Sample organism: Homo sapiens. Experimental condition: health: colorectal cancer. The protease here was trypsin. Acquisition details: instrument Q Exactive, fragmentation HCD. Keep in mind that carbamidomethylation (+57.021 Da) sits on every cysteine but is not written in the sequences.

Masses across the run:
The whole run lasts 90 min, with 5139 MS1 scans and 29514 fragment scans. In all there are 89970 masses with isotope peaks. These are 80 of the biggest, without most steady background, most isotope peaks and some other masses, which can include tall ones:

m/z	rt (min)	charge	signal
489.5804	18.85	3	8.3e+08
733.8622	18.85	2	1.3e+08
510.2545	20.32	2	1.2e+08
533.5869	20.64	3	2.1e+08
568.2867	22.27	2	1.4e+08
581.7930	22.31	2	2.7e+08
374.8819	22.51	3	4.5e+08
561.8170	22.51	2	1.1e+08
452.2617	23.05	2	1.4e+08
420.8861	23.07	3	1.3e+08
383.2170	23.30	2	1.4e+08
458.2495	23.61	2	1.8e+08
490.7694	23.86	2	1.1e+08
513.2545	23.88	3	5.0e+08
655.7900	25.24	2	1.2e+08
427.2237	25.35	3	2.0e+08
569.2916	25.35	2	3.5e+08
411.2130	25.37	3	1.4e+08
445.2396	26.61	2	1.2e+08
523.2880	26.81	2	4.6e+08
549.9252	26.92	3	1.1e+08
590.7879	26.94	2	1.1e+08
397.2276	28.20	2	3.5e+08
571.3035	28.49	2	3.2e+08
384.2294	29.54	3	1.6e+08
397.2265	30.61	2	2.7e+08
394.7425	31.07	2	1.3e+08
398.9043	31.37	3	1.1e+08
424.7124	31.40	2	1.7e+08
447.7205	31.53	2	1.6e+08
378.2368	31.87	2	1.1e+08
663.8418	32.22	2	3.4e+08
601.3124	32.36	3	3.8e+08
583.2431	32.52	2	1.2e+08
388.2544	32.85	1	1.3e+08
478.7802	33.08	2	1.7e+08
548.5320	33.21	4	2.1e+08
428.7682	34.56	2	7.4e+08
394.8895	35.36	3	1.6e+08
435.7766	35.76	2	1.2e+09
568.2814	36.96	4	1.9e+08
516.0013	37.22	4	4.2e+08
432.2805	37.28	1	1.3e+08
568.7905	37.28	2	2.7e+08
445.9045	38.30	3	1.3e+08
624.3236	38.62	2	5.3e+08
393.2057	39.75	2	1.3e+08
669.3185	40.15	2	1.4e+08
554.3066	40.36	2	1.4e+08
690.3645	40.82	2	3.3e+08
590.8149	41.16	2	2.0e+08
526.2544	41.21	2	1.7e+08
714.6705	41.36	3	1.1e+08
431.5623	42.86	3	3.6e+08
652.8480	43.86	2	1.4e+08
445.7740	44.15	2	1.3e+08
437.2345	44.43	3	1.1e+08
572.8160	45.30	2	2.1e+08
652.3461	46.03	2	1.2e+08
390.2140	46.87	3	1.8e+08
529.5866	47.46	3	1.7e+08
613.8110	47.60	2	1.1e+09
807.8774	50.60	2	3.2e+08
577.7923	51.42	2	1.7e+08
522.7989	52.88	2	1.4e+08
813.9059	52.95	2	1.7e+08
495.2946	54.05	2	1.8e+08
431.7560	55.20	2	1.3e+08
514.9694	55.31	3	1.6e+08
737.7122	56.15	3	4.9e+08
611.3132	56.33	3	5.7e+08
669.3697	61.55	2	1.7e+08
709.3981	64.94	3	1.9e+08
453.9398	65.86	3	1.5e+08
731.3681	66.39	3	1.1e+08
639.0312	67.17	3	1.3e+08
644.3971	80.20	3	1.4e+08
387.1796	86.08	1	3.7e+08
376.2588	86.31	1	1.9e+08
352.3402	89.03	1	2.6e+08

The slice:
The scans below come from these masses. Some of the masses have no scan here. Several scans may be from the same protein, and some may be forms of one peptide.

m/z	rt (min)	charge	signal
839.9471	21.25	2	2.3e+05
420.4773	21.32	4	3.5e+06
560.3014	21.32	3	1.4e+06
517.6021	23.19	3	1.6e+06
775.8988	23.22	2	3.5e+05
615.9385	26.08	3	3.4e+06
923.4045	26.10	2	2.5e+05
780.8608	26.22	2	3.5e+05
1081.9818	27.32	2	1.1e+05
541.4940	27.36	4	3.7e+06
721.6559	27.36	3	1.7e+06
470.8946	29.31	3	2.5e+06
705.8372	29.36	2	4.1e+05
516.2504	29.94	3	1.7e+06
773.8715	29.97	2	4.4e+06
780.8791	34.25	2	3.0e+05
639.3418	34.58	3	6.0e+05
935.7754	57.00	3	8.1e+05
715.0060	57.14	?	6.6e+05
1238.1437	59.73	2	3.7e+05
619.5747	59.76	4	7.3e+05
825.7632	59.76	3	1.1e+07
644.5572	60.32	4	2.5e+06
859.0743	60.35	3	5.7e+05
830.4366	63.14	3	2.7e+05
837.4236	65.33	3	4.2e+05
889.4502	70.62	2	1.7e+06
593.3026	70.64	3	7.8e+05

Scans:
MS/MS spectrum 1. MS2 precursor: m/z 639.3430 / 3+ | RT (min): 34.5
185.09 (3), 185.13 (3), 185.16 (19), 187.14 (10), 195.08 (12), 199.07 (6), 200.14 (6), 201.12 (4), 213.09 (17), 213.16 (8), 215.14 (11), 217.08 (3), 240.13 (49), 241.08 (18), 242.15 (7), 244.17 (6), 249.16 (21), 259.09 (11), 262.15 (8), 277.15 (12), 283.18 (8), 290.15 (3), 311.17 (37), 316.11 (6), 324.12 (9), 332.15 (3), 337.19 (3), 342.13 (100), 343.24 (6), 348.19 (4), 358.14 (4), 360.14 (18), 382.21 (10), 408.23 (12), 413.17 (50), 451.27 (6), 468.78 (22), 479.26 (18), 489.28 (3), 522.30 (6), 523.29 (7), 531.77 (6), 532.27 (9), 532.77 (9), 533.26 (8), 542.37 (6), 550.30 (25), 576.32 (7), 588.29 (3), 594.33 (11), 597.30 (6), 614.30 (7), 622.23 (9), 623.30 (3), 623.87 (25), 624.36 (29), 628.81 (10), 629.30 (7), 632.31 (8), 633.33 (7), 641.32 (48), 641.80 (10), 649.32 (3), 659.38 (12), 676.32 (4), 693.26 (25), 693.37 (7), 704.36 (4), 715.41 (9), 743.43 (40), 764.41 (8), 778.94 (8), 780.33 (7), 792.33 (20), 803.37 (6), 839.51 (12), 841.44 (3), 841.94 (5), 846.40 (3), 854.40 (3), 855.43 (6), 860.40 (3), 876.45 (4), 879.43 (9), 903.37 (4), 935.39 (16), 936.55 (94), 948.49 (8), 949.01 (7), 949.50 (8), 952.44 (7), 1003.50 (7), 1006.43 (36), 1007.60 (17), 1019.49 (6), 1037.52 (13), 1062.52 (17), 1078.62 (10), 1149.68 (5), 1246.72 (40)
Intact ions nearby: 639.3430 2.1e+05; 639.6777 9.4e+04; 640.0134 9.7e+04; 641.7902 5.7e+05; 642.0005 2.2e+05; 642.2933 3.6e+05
Best match: [+42.0106]-SETAPAAPAAAPPAEKAPVK (almost certain)
Peak assignments: 343.24 = y3; 542.37 = y5; 839.51 = y8; 936.55 = y9; 468.78 = y9++; 1007.60 = y10; 1078.62 = y11; 1149.68 = y12; 1246.72 = y13; 623.87 = y13++; 659.38 = y14++; 743.43 = y16++; 778.94 = y17++; 259.09 = b2; 360.14 = b3; 241.08 = b2-H2O; 342.13 = b3-H2O; 413.17 = b4-H2O; 876.45 = b19-H2O++; 332.15 = a3; 633.33 = precursor-H2O+++; 240.13 = internal APA; 311.17 = internal APAA; 337.19 = internal PAAP; 408.23 = internal PAAPA; 479.26 = internal PAAPAA; 523.29 = internal PPAEK; 594.33 = internal PPAEKA; 624.36 = y13++ M+1

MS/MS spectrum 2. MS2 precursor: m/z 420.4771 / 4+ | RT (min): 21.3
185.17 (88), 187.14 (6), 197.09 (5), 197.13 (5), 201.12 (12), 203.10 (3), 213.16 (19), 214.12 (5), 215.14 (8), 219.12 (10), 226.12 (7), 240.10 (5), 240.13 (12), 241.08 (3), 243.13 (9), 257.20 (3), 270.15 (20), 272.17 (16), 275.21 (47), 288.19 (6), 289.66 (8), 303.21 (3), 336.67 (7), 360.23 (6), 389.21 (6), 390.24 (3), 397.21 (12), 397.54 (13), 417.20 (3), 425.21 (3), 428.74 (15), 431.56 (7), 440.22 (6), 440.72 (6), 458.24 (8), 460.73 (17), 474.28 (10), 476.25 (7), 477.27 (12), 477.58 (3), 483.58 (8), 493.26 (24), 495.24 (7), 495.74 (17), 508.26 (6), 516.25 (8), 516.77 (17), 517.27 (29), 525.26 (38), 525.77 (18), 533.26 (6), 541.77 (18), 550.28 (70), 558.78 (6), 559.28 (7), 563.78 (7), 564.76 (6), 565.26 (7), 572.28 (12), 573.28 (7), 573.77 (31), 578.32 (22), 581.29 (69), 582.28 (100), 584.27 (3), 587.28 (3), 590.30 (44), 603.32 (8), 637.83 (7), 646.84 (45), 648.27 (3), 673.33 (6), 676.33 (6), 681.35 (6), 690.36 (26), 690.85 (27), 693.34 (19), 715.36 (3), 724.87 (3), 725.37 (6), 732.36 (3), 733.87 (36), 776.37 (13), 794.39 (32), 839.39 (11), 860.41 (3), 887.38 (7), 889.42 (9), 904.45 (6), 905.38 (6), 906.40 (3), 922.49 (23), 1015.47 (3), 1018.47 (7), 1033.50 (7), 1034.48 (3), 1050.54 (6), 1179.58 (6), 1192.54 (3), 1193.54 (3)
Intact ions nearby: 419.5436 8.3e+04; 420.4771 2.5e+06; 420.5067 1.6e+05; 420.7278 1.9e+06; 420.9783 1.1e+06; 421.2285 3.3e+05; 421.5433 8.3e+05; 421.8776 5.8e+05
Best match: VISSIEQKTDTSDKK (almost certain)
Peak assignments: 275.21 = y2; 390.24 = y3; 477.27 = y4; 578.32 = y5; 289.66 = y5++; 693.34 = y6; 794.39 = y7; 922.49 = y8; 1050.54 = y9; 1179.58 = y10; 590.30 = y10++; 646.84 = y11++; 431.56 = y11+++; 690.36 = y12++; 733.87 = y13++; 213.16 = b2; 257.20 = y2-H2O; 776.37 = y7-H2O; 516.77 = y9-H2O++; 517.27 = y9-NH3++; 581.29 = y10-H2O++; 637.83 = y11-H2O++; 681.35 = y12-H2O++; 724.87 = y13-H2O++; 725.37 = y13-NH3++; 185.17 = a2; 201.12 = internal IS; 215.14 = internal IE-CO; 243.13 = internal IE; 417.20 = internal SSIE; 690.85 = y12++ M+1

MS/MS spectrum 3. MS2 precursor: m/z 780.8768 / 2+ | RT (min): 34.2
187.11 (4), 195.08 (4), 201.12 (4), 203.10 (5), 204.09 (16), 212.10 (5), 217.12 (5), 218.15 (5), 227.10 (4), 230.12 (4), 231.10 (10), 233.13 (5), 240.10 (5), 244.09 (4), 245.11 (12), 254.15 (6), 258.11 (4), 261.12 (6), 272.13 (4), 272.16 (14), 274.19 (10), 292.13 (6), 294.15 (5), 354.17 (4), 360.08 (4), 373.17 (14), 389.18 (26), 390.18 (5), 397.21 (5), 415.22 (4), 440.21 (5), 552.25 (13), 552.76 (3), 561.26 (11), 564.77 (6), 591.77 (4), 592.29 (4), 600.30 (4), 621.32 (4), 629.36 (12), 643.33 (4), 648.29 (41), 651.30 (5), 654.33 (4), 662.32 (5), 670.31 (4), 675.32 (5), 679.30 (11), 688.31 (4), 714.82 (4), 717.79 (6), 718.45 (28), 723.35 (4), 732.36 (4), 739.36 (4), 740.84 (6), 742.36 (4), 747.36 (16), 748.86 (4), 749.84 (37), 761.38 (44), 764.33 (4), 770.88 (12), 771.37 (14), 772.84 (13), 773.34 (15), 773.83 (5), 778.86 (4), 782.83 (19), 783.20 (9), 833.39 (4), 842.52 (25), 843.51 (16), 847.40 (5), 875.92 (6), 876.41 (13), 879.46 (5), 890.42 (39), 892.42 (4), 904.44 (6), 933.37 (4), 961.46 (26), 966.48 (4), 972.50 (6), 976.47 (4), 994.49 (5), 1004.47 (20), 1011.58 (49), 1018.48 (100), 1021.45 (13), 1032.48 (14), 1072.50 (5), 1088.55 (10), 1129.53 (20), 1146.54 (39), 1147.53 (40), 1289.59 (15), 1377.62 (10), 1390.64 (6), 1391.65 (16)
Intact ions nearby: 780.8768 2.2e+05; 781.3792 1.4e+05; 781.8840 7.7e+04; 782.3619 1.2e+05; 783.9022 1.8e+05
Best match: AVTE[+14.0157]QGAELSNEE[+14.0157]R (about even) or AVTE[+14.0157]QGAELSNE[+14.0157]ER (about even)
Localization is not certain.
Peak assignments (top candidate): 561.26 = y4; 648.29 = y5; 761.38 = y6; 890.42 = y7; 961.46 = y8; 1018.48 = y9; 1146.54 = y10; 1289.59 = y11; 1390.64 = y12; 272.16 = b3; 415.22 = b4; 600.30 = b6; 564.77 = y10-H2O++; 254.15 = b3-H2O; 397.21 = b4-H2O; 240.10 = internal GAE-H2O; 258.11 = internal GAE; 373.17 = internal TE[+14.0157]Q; 1147.53 = y10 M+1

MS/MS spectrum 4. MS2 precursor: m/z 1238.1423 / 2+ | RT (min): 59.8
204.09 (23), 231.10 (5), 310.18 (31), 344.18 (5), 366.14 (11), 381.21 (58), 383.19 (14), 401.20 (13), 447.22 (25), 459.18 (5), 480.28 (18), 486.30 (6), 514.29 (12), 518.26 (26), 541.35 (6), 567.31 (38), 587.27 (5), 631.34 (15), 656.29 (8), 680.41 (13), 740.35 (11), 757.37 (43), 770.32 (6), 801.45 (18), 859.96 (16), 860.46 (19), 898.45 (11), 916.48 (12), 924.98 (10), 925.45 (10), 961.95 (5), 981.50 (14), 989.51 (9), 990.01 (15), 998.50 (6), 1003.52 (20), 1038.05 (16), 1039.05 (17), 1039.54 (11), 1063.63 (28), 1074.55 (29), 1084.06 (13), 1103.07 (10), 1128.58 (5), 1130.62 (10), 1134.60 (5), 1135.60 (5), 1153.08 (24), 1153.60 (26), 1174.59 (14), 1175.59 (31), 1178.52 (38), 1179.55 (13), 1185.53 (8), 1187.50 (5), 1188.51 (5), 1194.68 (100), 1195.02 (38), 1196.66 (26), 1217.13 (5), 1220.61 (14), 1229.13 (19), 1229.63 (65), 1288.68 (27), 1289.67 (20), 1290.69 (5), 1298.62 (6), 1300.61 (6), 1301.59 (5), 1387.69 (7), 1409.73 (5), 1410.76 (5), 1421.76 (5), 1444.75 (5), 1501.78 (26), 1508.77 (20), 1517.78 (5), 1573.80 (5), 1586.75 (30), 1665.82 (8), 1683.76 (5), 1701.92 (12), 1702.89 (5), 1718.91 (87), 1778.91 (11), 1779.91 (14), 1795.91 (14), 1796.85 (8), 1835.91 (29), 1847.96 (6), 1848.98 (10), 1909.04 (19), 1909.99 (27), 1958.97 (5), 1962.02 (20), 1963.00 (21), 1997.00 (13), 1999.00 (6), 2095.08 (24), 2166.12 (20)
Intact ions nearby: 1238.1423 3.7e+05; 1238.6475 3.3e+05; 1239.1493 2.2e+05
Best match: AVTELNEPLSNEDRNLLSVAYK (almost certain)
Peak assignments: 310.18 = y2; 381.21 = y3; 480.28 = y4; 567.31 = y5; 680.41 = y6; 1063.63 = y9; 1421.76 = y12; 1508.77 = y13; 1718.91 = y15; 859.96 = y15++; 1847.96 = y16; 1962.02 = y17; 981.50 = y17++; 1038.05 = y18++; 1153.08 = y20++; 401.20 = b4; 514.29 = b5; 757.37 = b7; 1795.91 = b16; 898.45 = b16++; 998.50 = b18++; 2095.08 = b19; 2166.12 = b20; 1289.67 = y11-H2O; 1290.69 = y11-NH3; 383.19 = b4-H2O; 740.35 = b7-NH3; 989.51 = b18-H2O++; 1039.05 = b19-H2O++; 1039.54 = b19-NH3++; 1074.55 = b20-H2O++; 486.30 = a5; 1229.13 = precursor-H2O++; 1229.63 = precursor-NH3++; 231.10 = internal TE; 344.18 = internal TEL; 656.29 = internal PLSNED; 990.01 = b18-H2O++ M+1

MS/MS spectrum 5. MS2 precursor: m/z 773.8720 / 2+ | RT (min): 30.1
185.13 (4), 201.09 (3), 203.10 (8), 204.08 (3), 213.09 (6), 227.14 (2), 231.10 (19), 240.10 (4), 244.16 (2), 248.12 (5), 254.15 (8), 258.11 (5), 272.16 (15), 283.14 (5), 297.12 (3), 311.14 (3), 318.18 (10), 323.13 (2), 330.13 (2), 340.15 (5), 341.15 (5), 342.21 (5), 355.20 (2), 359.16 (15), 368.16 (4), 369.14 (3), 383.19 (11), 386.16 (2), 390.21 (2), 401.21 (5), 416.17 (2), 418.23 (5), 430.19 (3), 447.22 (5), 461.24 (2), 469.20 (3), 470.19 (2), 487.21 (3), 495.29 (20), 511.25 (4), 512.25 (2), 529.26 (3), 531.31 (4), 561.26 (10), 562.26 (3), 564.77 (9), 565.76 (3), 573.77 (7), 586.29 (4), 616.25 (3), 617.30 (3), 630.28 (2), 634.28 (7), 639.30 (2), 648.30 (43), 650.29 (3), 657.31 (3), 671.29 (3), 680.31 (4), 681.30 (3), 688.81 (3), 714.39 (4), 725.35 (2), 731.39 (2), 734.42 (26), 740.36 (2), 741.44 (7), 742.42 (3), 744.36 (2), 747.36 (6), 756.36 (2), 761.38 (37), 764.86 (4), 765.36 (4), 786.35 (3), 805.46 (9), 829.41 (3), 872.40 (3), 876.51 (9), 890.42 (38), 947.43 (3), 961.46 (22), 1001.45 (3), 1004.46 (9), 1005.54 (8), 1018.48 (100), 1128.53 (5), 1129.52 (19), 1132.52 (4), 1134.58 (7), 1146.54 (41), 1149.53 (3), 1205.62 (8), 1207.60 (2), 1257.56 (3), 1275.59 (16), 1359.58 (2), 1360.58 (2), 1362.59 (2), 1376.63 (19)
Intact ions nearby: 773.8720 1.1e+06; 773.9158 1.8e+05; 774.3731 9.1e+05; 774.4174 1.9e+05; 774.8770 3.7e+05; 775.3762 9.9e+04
Best match: AVTEQGAELSNEE[+14.0157]R (highly likely)
Peak assignments: 318.18 = y2; 447.22 = y3; 561.26 = y4; 648.30 = y5; 761.38 = y6; 890.42 = y7; 961.46 = y8; 1018.48 = y9; 1146.54 = y10; 573.77 = y10++; 1275.59 = y11; 1376.63 = y12; 272.16 = b3; 401.21 = b4; 586.29 = b6; 430.19 = y3-NH3; 630.28 = y5-H2O; 1001.45 = y9-NH3; 1128.53 = y10-H2O; 1129.52 = y10-NH3; 564.77 = y10-H2O++; 680.31 = y12-NH3++; 254.15 = b3-H2O; 383.19 = b4-H2O; 511.25 = b5-H2O; 244.16 = a3; 764.86 = precursor-H2O++; 765.36 = precursor-NH3++; 201.09 = internal AE; 203.10 = internal TE-CO; 213.09 = internal TE-H2O; 231.10 = internal TE; 240.10 = internal EQ-H2O; 258.11 = internal EQ; 341.15 = internal TEQ-H2O; 359.16 = internal TEQ

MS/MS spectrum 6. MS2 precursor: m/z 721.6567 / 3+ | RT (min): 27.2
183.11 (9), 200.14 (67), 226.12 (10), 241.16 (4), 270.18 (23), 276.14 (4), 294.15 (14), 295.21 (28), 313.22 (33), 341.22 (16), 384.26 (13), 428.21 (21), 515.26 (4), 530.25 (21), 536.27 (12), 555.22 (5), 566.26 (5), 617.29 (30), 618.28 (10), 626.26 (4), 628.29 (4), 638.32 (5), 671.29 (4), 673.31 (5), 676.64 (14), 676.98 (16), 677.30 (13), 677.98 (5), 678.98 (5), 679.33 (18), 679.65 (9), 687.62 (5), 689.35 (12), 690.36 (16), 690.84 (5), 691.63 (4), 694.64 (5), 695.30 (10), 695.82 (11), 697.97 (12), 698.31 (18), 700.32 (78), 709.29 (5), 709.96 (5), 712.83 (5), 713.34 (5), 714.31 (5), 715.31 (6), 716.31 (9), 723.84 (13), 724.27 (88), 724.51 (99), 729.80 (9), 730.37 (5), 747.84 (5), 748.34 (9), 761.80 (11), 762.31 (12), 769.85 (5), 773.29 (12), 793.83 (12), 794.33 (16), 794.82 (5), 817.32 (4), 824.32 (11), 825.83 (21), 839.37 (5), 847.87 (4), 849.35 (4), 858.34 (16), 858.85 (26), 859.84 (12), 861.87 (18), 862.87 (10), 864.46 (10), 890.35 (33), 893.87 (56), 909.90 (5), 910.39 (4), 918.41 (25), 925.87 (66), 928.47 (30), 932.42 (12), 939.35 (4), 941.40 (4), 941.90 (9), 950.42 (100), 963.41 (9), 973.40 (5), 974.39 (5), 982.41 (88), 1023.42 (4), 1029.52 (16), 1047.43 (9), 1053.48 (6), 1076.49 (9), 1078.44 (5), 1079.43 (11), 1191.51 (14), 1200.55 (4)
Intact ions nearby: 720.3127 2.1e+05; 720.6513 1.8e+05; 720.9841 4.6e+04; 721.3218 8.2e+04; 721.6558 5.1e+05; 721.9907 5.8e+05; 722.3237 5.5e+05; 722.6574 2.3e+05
Best match: AKLAEQAERYDDM[+15.9949]ATCM[+15.9949]K (almost certain)
Peak assignments: 294.15 = y2; 555.22 = y4; 626.26 = y5; 773.29 = y6; 761.80 = y12++; 825.83 = y13++; 890.35 = y14++; 925.87 = y15++; 982.41 = y16++; 200.14 = b2; 313.22 = b3; 384.26 = b4; 638.32 = b11++; 695.82 = b12++; 276.14 = y2-H2O; 709.29 = y6-CH4SO; 824.32 = y7-CH4SO; 939.35 = y8-CH4SO; 729.80 = y12-CH4SO++; 793.83 = y13-CH4SO++; 817.32 = y13-NH3++; 858.34 = y14-CH4SO++; 893.87 = y15-CH4SO++; 973.40 = y16-H2O++; 183.11 = b2-NH3; 295.21 = b3-H2O; 700.32 = precursor-CH4SO+++; 794.33 = y13-CH4SO++ M+1; 858.85 = y14-CH4SO++ M+1

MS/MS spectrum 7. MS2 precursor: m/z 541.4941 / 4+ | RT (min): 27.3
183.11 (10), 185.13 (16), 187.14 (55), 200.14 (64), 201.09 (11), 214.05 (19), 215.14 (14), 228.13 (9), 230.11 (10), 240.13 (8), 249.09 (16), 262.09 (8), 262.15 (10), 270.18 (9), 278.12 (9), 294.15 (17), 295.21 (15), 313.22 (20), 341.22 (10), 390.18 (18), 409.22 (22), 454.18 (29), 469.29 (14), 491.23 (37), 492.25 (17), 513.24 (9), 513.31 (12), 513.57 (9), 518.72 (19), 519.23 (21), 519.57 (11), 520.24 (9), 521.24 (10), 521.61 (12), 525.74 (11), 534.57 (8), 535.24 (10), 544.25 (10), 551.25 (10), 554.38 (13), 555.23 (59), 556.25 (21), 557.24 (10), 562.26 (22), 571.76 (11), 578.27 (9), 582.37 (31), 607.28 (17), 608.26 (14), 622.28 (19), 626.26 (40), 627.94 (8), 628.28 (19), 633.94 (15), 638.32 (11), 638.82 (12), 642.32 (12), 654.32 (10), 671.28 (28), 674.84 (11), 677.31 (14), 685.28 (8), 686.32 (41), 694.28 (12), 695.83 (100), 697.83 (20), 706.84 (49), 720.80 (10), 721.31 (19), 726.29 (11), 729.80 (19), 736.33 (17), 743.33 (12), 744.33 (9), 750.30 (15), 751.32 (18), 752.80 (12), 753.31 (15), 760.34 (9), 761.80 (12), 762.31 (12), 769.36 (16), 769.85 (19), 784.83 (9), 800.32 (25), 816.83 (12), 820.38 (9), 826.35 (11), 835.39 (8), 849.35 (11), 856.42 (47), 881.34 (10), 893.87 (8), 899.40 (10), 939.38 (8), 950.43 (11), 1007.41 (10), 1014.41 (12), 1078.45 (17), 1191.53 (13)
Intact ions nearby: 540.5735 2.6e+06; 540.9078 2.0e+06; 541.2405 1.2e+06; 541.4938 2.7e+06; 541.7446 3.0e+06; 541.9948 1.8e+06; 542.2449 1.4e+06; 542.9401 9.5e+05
The same neutral mass as scan 6, at another charge and at about the same time. Recurring here: scan 6's b2, b3, b11++, b12++, y2, y4, y5 and y12++.
Best match: AKLAEQAERYDDM[+15.9949]ATCM[+15.9949]K (almost certain)
Peak assignments: 294.15 = y2; 454.18 = y3; 555.23 = y4; 278.12 = y4++; 626.26 = y5; 761.80 = y12++; 200.14 = b2; 313.22 = b3; 638.32 = b11++; 695.83 = b12++; 769.36 = b13++; 513.24 = b13+++; 390.18 = y3-CH4SO; 491.23 = y4-CH4SO; 562.26 = y5-CH4SO; 752.80 = y12-H2O++; 816.83 = y13-H2O++; 183.11 = b2-NH3; 295.21 = b3-H2O; 760.34 = b13-H2O++; 513.57 = b13+++ M+1; 769.85 = b13++ M+1

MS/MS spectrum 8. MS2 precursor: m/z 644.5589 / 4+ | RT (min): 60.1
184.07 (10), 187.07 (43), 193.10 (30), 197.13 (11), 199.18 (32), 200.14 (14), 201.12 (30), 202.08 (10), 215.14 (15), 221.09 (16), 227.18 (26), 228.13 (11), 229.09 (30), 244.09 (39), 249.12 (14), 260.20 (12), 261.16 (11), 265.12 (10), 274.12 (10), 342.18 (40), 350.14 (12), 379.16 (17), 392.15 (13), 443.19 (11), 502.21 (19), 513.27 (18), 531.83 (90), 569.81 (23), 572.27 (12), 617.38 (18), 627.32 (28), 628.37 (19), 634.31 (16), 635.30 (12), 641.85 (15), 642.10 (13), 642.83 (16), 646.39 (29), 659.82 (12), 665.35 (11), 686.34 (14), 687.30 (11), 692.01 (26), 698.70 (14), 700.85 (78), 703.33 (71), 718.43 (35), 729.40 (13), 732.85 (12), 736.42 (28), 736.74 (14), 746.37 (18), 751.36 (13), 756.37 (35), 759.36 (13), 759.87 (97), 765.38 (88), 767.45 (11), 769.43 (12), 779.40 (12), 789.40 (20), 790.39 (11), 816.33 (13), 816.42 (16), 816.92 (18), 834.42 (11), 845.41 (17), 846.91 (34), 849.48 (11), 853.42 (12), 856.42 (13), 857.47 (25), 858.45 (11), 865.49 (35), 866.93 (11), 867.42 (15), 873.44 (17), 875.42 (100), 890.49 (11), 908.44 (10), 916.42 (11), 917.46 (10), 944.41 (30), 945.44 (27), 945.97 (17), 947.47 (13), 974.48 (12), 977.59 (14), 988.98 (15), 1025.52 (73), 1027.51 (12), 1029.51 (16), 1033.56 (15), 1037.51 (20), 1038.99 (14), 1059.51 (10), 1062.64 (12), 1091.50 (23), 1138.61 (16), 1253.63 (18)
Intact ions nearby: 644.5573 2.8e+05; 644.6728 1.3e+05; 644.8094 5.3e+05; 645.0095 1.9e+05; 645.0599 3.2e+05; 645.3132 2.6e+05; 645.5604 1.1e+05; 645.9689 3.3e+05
Best match: NNLCPSGSNIISNLFKEDCHQK (almost certain)
Peak assignments: 572.27 = y4; 816.33 = y6; 944.41 = y7; 1091.50 = y8; 659.82 = y10++; 703.33 = y11++; 759.87 = y12++; 816.42 = y13++; 873.44 = y14++; 988.98 = y17++; 1037.51 = y18++; 692.01 = y18+++; 229.09 = b2; 342.18 = b3; 502.21 = b4; 751.36 = y12-NH3++; 908.44 = y15-NH3++; 443.19 = internal PSGSN; 816.92 = y13++ M+1

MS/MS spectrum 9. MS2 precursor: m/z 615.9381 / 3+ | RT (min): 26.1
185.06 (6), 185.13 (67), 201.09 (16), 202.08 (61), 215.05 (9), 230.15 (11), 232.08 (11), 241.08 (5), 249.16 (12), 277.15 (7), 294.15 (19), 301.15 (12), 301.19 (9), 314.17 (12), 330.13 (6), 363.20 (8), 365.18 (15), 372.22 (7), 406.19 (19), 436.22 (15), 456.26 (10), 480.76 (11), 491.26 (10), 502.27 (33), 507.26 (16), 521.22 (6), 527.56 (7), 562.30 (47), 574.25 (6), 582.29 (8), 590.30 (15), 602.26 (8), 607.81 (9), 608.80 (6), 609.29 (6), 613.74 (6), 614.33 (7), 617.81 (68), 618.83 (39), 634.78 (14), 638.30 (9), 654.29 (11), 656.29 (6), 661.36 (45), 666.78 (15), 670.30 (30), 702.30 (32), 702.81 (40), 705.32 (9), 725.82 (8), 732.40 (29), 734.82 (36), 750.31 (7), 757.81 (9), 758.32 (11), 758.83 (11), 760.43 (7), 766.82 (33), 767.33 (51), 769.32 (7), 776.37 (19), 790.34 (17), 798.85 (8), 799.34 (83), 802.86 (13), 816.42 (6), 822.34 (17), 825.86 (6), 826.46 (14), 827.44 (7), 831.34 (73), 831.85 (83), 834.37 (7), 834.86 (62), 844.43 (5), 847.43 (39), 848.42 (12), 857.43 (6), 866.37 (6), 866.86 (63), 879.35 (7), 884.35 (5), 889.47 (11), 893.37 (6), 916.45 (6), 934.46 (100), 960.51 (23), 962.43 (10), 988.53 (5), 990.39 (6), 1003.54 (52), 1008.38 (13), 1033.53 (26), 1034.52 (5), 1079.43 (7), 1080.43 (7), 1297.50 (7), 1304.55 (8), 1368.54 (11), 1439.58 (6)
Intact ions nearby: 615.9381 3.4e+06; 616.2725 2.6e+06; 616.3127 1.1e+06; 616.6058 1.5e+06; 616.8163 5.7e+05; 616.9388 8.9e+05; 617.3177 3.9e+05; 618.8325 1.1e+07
Best match: LAEQ[+0.9840]AERYDDM[+15.9949]ASAMK (highly likely) or LAEQ[+0.9840]AERYDDMASAM[+15.9949]K (less likely)
Localization is not certain.
Peak assignments (top candidate): 436.22 = y4; 507.26 = y5; 654.29 = y6; 769.32 = y7; 884.35 = y8; 602.26 = y10++; 666.78 = y11++; 702.30 = y12++; 766.82 = y13++; 831.34 = y14++; 866.86 = y15++; 185.13 = b2; 314.17 = b3; 590.30 = y6-CH4SO; 634.78 = y11-CH4SO++; 670.30 = y12-CH4SO++; 734.82 = y13-CH4SO++; 757.81 = y13-H2O++; 799.34 = y14-CH4SO++; 822.34 = y14-H2O++; 834.86 = y15-CH4SO++; 330.13 = internal AEQ[+0.9840]; 702.81 = y12++ M+1; 831.85 = y14++ M+1

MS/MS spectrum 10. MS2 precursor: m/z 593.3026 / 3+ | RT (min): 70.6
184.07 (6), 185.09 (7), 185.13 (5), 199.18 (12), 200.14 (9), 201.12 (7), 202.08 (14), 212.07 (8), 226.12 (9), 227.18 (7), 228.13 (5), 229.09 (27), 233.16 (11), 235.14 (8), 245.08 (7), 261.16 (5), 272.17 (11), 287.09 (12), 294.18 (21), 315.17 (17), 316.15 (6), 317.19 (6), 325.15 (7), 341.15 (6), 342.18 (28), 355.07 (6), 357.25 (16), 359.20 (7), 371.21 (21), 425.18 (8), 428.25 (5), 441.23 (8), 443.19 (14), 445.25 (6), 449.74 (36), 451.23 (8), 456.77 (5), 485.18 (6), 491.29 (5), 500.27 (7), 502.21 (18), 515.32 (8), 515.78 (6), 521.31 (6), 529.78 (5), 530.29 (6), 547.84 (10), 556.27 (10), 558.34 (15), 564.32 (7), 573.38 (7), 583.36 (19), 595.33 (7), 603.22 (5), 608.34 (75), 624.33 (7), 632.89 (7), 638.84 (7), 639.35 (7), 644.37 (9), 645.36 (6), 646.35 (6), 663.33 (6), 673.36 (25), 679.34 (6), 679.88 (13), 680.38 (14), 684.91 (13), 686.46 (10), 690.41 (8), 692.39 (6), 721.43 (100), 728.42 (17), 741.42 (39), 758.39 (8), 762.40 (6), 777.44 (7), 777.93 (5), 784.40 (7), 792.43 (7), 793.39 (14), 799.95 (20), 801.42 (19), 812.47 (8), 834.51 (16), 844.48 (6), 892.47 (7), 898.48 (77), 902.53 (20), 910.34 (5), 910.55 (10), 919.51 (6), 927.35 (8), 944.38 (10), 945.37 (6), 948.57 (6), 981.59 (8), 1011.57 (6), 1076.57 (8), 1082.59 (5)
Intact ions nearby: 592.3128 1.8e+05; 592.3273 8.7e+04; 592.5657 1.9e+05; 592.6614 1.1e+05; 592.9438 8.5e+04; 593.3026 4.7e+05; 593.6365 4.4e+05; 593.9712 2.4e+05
Against scan 8, the neutral mass is about 797.32 Da lighter. Shared peaks include scan 8's b2, b3 and b4. Shifted by that mass, divided by the ion's charge: that scan's y8 to 294.18 (y2 here), y10++ to 261.16 (y4++ here), y18++ to 638.84 (y12++ here).
Best match: NNLCPSGSNIISNLFK (almost certain)
Peak assignments: 294.18 = y2; 521.31 = y4; 261.16 = y4++; 608.34 = y5; 721.43 = y6; 834.51 = y7; 948.57 = y8; 638.84 = y12++; 229.09 = b2; 342.18 = b3; 502.21 = b4; 944.38 = b9; 212.07 = b2-NH3; 325.15 = b3-NH3; 485.18 = b4-NH3; 927.35 = b9-NH3; 315.17 = internal SNI; 428.25 = internal SNII; 443.19 = internal PSGSN; 556.27 = internal PSGSNI; 639.35 = y12++ M+1

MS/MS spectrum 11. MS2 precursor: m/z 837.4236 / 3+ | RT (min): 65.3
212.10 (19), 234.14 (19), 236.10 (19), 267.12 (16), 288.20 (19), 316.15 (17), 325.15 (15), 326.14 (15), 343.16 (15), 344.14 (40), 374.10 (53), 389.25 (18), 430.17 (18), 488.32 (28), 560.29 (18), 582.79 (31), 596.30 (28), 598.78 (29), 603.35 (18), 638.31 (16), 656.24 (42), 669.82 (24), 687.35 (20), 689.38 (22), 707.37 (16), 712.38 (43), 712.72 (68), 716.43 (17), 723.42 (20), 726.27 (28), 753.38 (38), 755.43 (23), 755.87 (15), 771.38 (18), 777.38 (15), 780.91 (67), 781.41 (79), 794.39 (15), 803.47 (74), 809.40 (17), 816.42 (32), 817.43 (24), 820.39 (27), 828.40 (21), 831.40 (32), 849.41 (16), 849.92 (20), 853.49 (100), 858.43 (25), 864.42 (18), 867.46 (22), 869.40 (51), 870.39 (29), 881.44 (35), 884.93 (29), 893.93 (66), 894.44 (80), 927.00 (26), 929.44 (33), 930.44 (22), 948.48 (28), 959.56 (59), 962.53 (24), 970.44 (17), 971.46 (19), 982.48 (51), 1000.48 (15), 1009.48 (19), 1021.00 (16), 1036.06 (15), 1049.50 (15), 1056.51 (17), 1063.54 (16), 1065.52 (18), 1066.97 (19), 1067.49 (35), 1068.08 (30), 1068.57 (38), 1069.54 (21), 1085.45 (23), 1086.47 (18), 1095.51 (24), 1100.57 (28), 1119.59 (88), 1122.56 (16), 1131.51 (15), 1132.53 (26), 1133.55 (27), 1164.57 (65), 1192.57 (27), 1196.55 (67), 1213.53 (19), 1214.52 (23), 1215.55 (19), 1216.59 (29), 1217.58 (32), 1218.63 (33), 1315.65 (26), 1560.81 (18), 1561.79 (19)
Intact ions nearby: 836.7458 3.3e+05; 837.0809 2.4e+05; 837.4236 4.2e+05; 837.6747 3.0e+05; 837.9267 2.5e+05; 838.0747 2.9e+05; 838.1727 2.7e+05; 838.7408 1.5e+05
Best match: QDMPNAM[+15.9949]PVSELTDKLGLQHLR isolated at M+1 (less likely) or QDMPN[+0.9840]AM[+15.9949]PVSELTDKLGLQHLR (less likely)
The 1 Da shift has two readings: isotope or deamidation.
Peak assignments (top candidate): 288.20 = y2; 723.42 = y6; 755.43 = y13++; 853.49 = y15++; 927.00 = y16++; 962.53 = y17++; 1068.08 = y19++; 712.38 = y19+++; 893.93 = b16++; 884.93 = b16-H2O++; 970.44 = b18-NH3++; 831.40 = precursor-NH3+++; 712.72 = y19+++ M+1; 894.44 = b16++ M+1

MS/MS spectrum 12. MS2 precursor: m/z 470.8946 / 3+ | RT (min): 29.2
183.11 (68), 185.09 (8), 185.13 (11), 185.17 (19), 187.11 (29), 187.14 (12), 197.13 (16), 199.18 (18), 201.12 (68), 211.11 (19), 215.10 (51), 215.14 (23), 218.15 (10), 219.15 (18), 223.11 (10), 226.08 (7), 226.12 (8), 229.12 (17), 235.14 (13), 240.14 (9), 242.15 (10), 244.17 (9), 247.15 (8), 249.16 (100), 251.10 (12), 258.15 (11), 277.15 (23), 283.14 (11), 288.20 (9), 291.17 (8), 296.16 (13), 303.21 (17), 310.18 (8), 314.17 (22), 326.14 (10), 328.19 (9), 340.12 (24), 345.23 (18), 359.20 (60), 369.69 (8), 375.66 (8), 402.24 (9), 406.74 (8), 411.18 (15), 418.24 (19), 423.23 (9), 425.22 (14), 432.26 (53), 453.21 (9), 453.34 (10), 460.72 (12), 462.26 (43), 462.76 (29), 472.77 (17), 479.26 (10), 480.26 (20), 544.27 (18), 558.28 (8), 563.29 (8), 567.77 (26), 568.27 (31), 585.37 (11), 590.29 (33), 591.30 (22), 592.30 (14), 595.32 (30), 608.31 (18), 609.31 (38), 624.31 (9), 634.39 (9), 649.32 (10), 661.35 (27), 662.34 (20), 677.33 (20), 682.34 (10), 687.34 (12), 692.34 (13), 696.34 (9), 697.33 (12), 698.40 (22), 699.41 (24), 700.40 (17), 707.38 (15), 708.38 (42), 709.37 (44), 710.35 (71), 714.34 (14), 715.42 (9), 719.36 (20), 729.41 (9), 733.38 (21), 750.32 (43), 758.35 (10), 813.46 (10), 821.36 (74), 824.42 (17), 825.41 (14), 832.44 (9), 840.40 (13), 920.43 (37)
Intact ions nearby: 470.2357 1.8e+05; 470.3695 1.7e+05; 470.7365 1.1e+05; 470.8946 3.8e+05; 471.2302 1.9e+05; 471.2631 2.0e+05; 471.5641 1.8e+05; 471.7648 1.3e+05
Best match: YLAE[+14.0157]VACGDDRK (highly likely)
Peak assignments: 303.21 = y2; 418.24 = y3; 590.29 = y5; 750.32 = y6; 375.66 = y6++; 821.36 = y7; 411.18 = y7++; 920.43 = y8; 460.72 = y8++; 567.77 = y10++; 624.31 = y11++; 277.15 = b2; 661.35 = b6; 249.16 = a2; 296.16 = internal AE[+14.0157]V-H2O; 310.18 = internal LAE[+14.0157]-H2O; 314.17 = internal AE[+14.0157]V; 328.19 = internal LAE[+14.0157]; 568.27 = y10++ M+1

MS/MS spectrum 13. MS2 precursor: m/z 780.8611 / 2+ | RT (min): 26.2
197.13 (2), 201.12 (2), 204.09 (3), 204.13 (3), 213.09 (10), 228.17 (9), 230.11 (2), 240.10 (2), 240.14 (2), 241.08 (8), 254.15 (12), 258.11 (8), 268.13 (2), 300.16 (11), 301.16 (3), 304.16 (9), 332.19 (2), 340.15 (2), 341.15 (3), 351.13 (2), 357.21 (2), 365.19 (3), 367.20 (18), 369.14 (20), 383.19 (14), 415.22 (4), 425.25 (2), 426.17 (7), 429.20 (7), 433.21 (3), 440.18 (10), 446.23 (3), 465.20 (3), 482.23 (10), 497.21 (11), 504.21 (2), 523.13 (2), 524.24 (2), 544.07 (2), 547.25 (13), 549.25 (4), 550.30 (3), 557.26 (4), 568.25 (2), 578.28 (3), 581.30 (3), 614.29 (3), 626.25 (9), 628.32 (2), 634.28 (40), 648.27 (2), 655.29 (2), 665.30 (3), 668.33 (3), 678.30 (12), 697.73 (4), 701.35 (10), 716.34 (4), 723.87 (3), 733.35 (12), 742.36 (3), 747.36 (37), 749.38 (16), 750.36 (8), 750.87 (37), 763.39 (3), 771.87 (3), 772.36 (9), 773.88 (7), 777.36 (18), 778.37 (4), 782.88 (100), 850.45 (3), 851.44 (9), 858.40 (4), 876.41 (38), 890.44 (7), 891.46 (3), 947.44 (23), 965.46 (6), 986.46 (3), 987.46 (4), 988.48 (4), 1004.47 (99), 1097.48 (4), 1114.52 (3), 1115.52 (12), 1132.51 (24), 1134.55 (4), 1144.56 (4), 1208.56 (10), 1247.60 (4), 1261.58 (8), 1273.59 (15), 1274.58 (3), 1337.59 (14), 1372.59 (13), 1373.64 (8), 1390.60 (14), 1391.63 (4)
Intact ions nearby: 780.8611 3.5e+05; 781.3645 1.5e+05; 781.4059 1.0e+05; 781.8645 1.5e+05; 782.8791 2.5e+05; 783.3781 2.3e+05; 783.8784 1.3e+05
Best match: AVT[+27.9949]EQGAELSNEER (more likely than not) or [+27.9949]-AVTEQGAELSNEER (less likely)
Localization is not certain.
Peak assignments (top candidate): 304.16 = y2; 433.21 = y3; 547.25 = y4; 634.28 = y5; 747.36 = y6; 876.41 = y7; 947.44 = y8; 1004.47 = y9; 1132.51 = y10; 1261.58 = y11; 1390.60 = y12; 300.16 = b3; 429.20 = b4; 557.26 = b5; 614.29 = b6; 858.40 = y7-H2O; 986.46 = y9-H2O; 1114.52 = y10-H2O; 1115.52 = y10-NH3; 1372.59 = y12-H2O; 771.87 = precursor-H2O++; 772.36 = precursor-NH3++; 240.10 = internal GAE-H2O; 258.11 = internal GAE; 987.46 = y9-H2O M+1

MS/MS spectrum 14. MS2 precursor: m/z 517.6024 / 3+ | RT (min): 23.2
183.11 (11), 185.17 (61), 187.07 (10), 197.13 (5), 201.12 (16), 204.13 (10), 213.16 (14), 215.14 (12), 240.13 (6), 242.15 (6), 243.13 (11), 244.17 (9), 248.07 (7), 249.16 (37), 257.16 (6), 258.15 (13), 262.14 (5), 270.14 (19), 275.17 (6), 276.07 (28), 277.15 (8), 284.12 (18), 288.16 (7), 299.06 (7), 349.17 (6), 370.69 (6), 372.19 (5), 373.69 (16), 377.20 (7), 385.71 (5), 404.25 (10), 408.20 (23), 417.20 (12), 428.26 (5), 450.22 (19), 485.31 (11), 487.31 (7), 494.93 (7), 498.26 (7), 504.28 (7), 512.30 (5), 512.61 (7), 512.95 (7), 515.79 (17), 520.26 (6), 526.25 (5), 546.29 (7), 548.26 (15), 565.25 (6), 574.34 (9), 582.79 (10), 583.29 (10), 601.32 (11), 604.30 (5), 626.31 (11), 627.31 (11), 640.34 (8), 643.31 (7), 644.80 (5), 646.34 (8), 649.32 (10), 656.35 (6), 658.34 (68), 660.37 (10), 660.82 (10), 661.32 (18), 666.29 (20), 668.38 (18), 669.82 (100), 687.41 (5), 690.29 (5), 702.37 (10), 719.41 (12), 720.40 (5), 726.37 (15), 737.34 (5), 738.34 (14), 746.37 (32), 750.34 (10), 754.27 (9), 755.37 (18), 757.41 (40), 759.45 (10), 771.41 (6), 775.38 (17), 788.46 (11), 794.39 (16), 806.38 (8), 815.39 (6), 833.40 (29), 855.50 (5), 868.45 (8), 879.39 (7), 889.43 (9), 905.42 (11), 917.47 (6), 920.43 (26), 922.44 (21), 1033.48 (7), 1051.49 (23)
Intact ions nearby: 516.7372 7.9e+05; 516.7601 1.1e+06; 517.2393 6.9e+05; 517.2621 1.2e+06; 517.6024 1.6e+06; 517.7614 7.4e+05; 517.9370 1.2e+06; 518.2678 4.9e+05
Compared with scan 2, this peptide measures about 128.09 Da lighter. The peaks in common include scan 2's b2. Moved by the same mass: that scan's y3 to 262.14 (y2 here), y4 to 349.17 (y3 here), y5 to 450.22 (y4 here), y6 to 565.25 (y5 here), y7 to 666.29 (y6 here).
Best match: VISSIEQKTDTSDK (almost certain)
Peak assignments: 262.14 = y2; 349.17 = y3; 450.22 = y4; 565.25 = y5; 666.29 = y6; 794.39 = y7; 922.44 = y8; 1051.49 = y9; 526.25 = y9++; 582.79 = y10++; 626.31 = y11++; 669.82 = y12++; 726.37 = y13++; 213.16 = b2; 757.41 = b7; 905.42 = y8-NH3; 1033.48 = y9-H2O; 660.82 = y12-H2O++; 185.17 = a2; 270.14 = internal ISS-H2O; 288.16 = internal ISS; 417.20 = internal SSIE; 583.29 = y10++ M+1

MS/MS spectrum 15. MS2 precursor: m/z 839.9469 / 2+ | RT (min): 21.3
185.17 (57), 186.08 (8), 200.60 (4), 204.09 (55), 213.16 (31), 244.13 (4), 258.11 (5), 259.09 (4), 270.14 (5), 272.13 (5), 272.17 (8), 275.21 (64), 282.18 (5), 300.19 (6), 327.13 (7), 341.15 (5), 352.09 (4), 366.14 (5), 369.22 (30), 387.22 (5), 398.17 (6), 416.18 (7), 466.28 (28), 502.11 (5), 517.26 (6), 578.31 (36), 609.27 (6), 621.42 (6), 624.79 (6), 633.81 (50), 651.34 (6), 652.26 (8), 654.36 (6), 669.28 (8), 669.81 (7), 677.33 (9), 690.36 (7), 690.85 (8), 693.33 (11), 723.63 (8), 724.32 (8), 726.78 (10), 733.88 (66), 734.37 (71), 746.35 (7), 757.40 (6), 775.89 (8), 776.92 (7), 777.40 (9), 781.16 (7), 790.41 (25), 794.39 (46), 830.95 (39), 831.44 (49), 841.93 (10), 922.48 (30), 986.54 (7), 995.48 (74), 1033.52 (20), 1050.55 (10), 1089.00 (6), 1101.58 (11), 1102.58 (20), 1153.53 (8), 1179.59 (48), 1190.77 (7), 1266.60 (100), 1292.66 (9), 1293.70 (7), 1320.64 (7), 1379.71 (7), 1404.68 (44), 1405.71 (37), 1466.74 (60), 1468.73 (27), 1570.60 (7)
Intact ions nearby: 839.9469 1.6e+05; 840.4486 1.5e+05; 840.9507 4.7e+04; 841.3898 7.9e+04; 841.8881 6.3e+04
Same neutral mass as scan 2, in a different charge state and at about the same time. The peaks in common include scan 2's y5, y6, y7, y8, y9, y10, y12++ and y13++.
Best match: VISSIEQKTDTSDKK (almost certain)
Peak assignments: 275.21 = y2; 578.31 = y5; 693.33 = y6; 794.39 = y7; 922.48 = y8; 1050.55 = y9; 1179.59 = y10; 1292.66 = y11; 1379.71 = y12; 690.36 = y12++; 1466.74 = y13; 733.88 = y13++; 790.41 = y14++; 213.16 = b2; 300.19 = b3; 387.22 = b4; 757.40 = b7; 986.54 = b9; 1101.58 = b10; 1404.68 = b13; 1033.52 = y9-NH3; 517.26 = y9-NH3++; 282.18 = b3-H2O; 369.22 = b4-H2O; 185.17 = a2; 830.95 = precursor-H2O++; 831.44 = precursor-NH3++; 244.13 = internal DK; 258.11 = internal EQ; 690.85 = y12++ M+1; 734.37 = y13++ M+1

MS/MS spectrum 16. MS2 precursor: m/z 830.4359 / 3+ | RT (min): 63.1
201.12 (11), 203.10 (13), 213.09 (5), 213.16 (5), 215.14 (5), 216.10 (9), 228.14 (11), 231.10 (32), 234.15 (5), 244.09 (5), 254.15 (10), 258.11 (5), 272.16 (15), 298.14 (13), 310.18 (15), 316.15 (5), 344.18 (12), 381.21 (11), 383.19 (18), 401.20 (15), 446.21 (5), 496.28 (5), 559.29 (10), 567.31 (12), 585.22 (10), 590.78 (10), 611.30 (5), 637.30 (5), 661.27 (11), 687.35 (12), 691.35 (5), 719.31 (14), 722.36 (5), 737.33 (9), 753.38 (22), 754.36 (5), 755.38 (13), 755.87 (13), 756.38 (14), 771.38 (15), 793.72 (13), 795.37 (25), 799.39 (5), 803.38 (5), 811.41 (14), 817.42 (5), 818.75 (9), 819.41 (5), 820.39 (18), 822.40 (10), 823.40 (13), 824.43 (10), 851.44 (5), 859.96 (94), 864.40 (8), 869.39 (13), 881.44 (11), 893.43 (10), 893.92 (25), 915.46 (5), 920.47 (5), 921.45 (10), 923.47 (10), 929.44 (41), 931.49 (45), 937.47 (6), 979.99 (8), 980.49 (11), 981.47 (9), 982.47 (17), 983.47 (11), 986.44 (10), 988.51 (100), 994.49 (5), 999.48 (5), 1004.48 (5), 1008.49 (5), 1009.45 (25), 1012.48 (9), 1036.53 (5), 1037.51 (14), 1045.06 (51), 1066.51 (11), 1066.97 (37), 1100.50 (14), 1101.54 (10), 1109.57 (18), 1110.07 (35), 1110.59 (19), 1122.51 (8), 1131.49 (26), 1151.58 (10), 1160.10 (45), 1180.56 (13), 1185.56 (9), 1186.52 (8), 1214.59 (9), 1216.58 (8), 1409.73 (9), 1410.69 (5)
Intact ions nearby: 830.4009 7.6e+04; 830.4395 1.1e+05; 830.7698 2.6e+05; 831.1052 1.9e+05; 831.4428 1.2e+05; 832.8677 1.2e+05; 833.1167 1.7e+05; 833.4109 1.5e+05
Best match: AVTELNE[+14.0157]PLSNEDRNLLSVAYK (about even)
Peak assignments: 310.18 = y2; 381.21 = y3; 567.31 = y5; 859.96 = y15++; 931.49 = y16++; 988.51 = y17++; 1045.06 = y18++; 1109.57 = y19++; 1160.10 = y20++; 272.16 = b3; 401.20 = b4; 771.38 = b7; 851.44 = y15-NH3++; 979.99 = y17-NH3++; 1036.53 = y18-NH3++; 1151.58 = y20-NH3++; 254.15 = b3-H2O; 383.19 = b4-H2O; 496.28 = b5-H2O; 611.30 = b6-NH3; 753.38 = b7-H2O; 754.36 = b7-NH3; 824.43 = precursor-H2O+++; 344.18 = internal TEL; 980.49 = y17-NH3++ M+1; 1110.07 = y19++ M+1

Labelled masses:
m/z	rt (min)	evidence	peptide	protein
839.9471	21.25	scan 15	VISSIEQKTDTSDKK	YWHAQ
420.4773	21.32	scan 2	VISSIEQKTDTSDKK	YWHAQ
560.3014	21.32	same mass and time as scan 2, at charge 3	VISSIEQKTDTSDKK	YWHAQ
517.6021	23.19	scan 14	VISSIEQKTDTSDK	YWHAQ
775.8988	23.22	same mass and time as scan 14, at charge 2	VISSIEQKTDTSDK	YWHAQ
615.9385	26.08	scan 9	LAEQ[+0.9840]AERYDDM[+15.9949]ASAMK (site uncertain)	YWHAH
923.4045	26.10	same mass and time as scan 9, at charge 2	LAEQ[+0.9840]AERYDDM[+15.9949]ASAMK (site uncertain)	YWHAH
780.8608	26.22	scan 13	AVT[+27.9949]EQGAELSNEER (site uncertain)	YWHAQ
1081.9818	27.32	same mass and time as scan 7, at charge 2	AKLAEQAERYDDM[+15.9949]ATCM[+15.9949]K	YWHAQ
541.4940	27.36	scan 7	AKLAEQAERYDDM[+15.9949]ATCM[+15.9949]K	YWHAQ
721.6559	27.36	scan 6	AKLAEQAERYDDM[+15.9949]ATCM[+15.9949]K	YWHAQ
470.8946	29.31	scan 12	YLAE[+14.0157]VACGDDRK	YWHAQ
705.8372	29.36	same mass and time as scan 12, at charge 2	YLAE[+14.0157]VACGDDRK	YWHAQ
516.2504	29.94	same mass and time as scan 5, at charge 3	AVTEQGAELSNEE[+14.0157]R	YWHAQ
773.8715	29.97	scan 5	AVTEQGAELSNEE[+14.0157]R	YWHAQ
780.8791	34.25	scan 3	AVTE[+14.0157]QGAELSNEE[+14.0157]R (site uncertain)	YWHAQ
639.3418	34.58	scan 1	[+42.0106]-SETAPAAPAAAPPAEKAPVK	H1-2
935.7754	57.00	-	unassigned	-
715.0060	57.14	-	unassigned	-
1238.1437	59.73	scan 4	AVTELNEPLSNEDRNLLSVAYK	YWHAH
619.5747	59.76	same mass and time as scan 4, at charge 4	AVTELNEPLSNEDRNLLSVAYK	YWHAH
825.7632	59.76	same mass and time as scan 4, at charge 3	AVTELNEPLSNEDRNLLSVAYK	YWHAH
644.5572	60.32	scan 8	NNLCPSGSNIISNLFKEDCHQK	CD81
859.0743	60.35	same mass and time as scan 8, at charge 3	NNLCPSGSNIISNLFKEDCHQK	CD81
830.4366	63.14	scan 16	AVTELNE[+14.0157]PLSNEDRNLLSVAYK (only a guess)	YWHAH, if the peptide is right
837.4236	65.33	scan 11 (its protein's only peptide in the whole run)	QDMPNAM[+15.9949]PVSELTDKLGLQHLR isolated at M+1 (only a guess)	ARF5, if the peptide is right (rests on one peptide)
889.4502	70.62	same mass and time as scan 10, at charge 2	NNLCPSGSNIISNLFK	CD81
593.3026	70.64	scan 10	NNLCPSGSNIISNLFK	CD81

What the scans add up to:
- Scans 2, 3, 5, 6, 7, 12, 13, 14 and 15: 5 peptides of 14-3-3 protein theta (YWHAQ, P27348). These scans cover residues 10-41, 61-75 and 128-139 of its 245 residues.
- Scans 4 and 9: 2 peptides of 14-3-3 protein eta (YWHAH, Q04917). These scans cover residues 13-50 of its 246 residues. Scan 16 may belong here too.
- Scans 8 and 10: 2 peptides of CD81 antigen (CD81, P60033). These scans cover residues 172-193 of its 236 residues.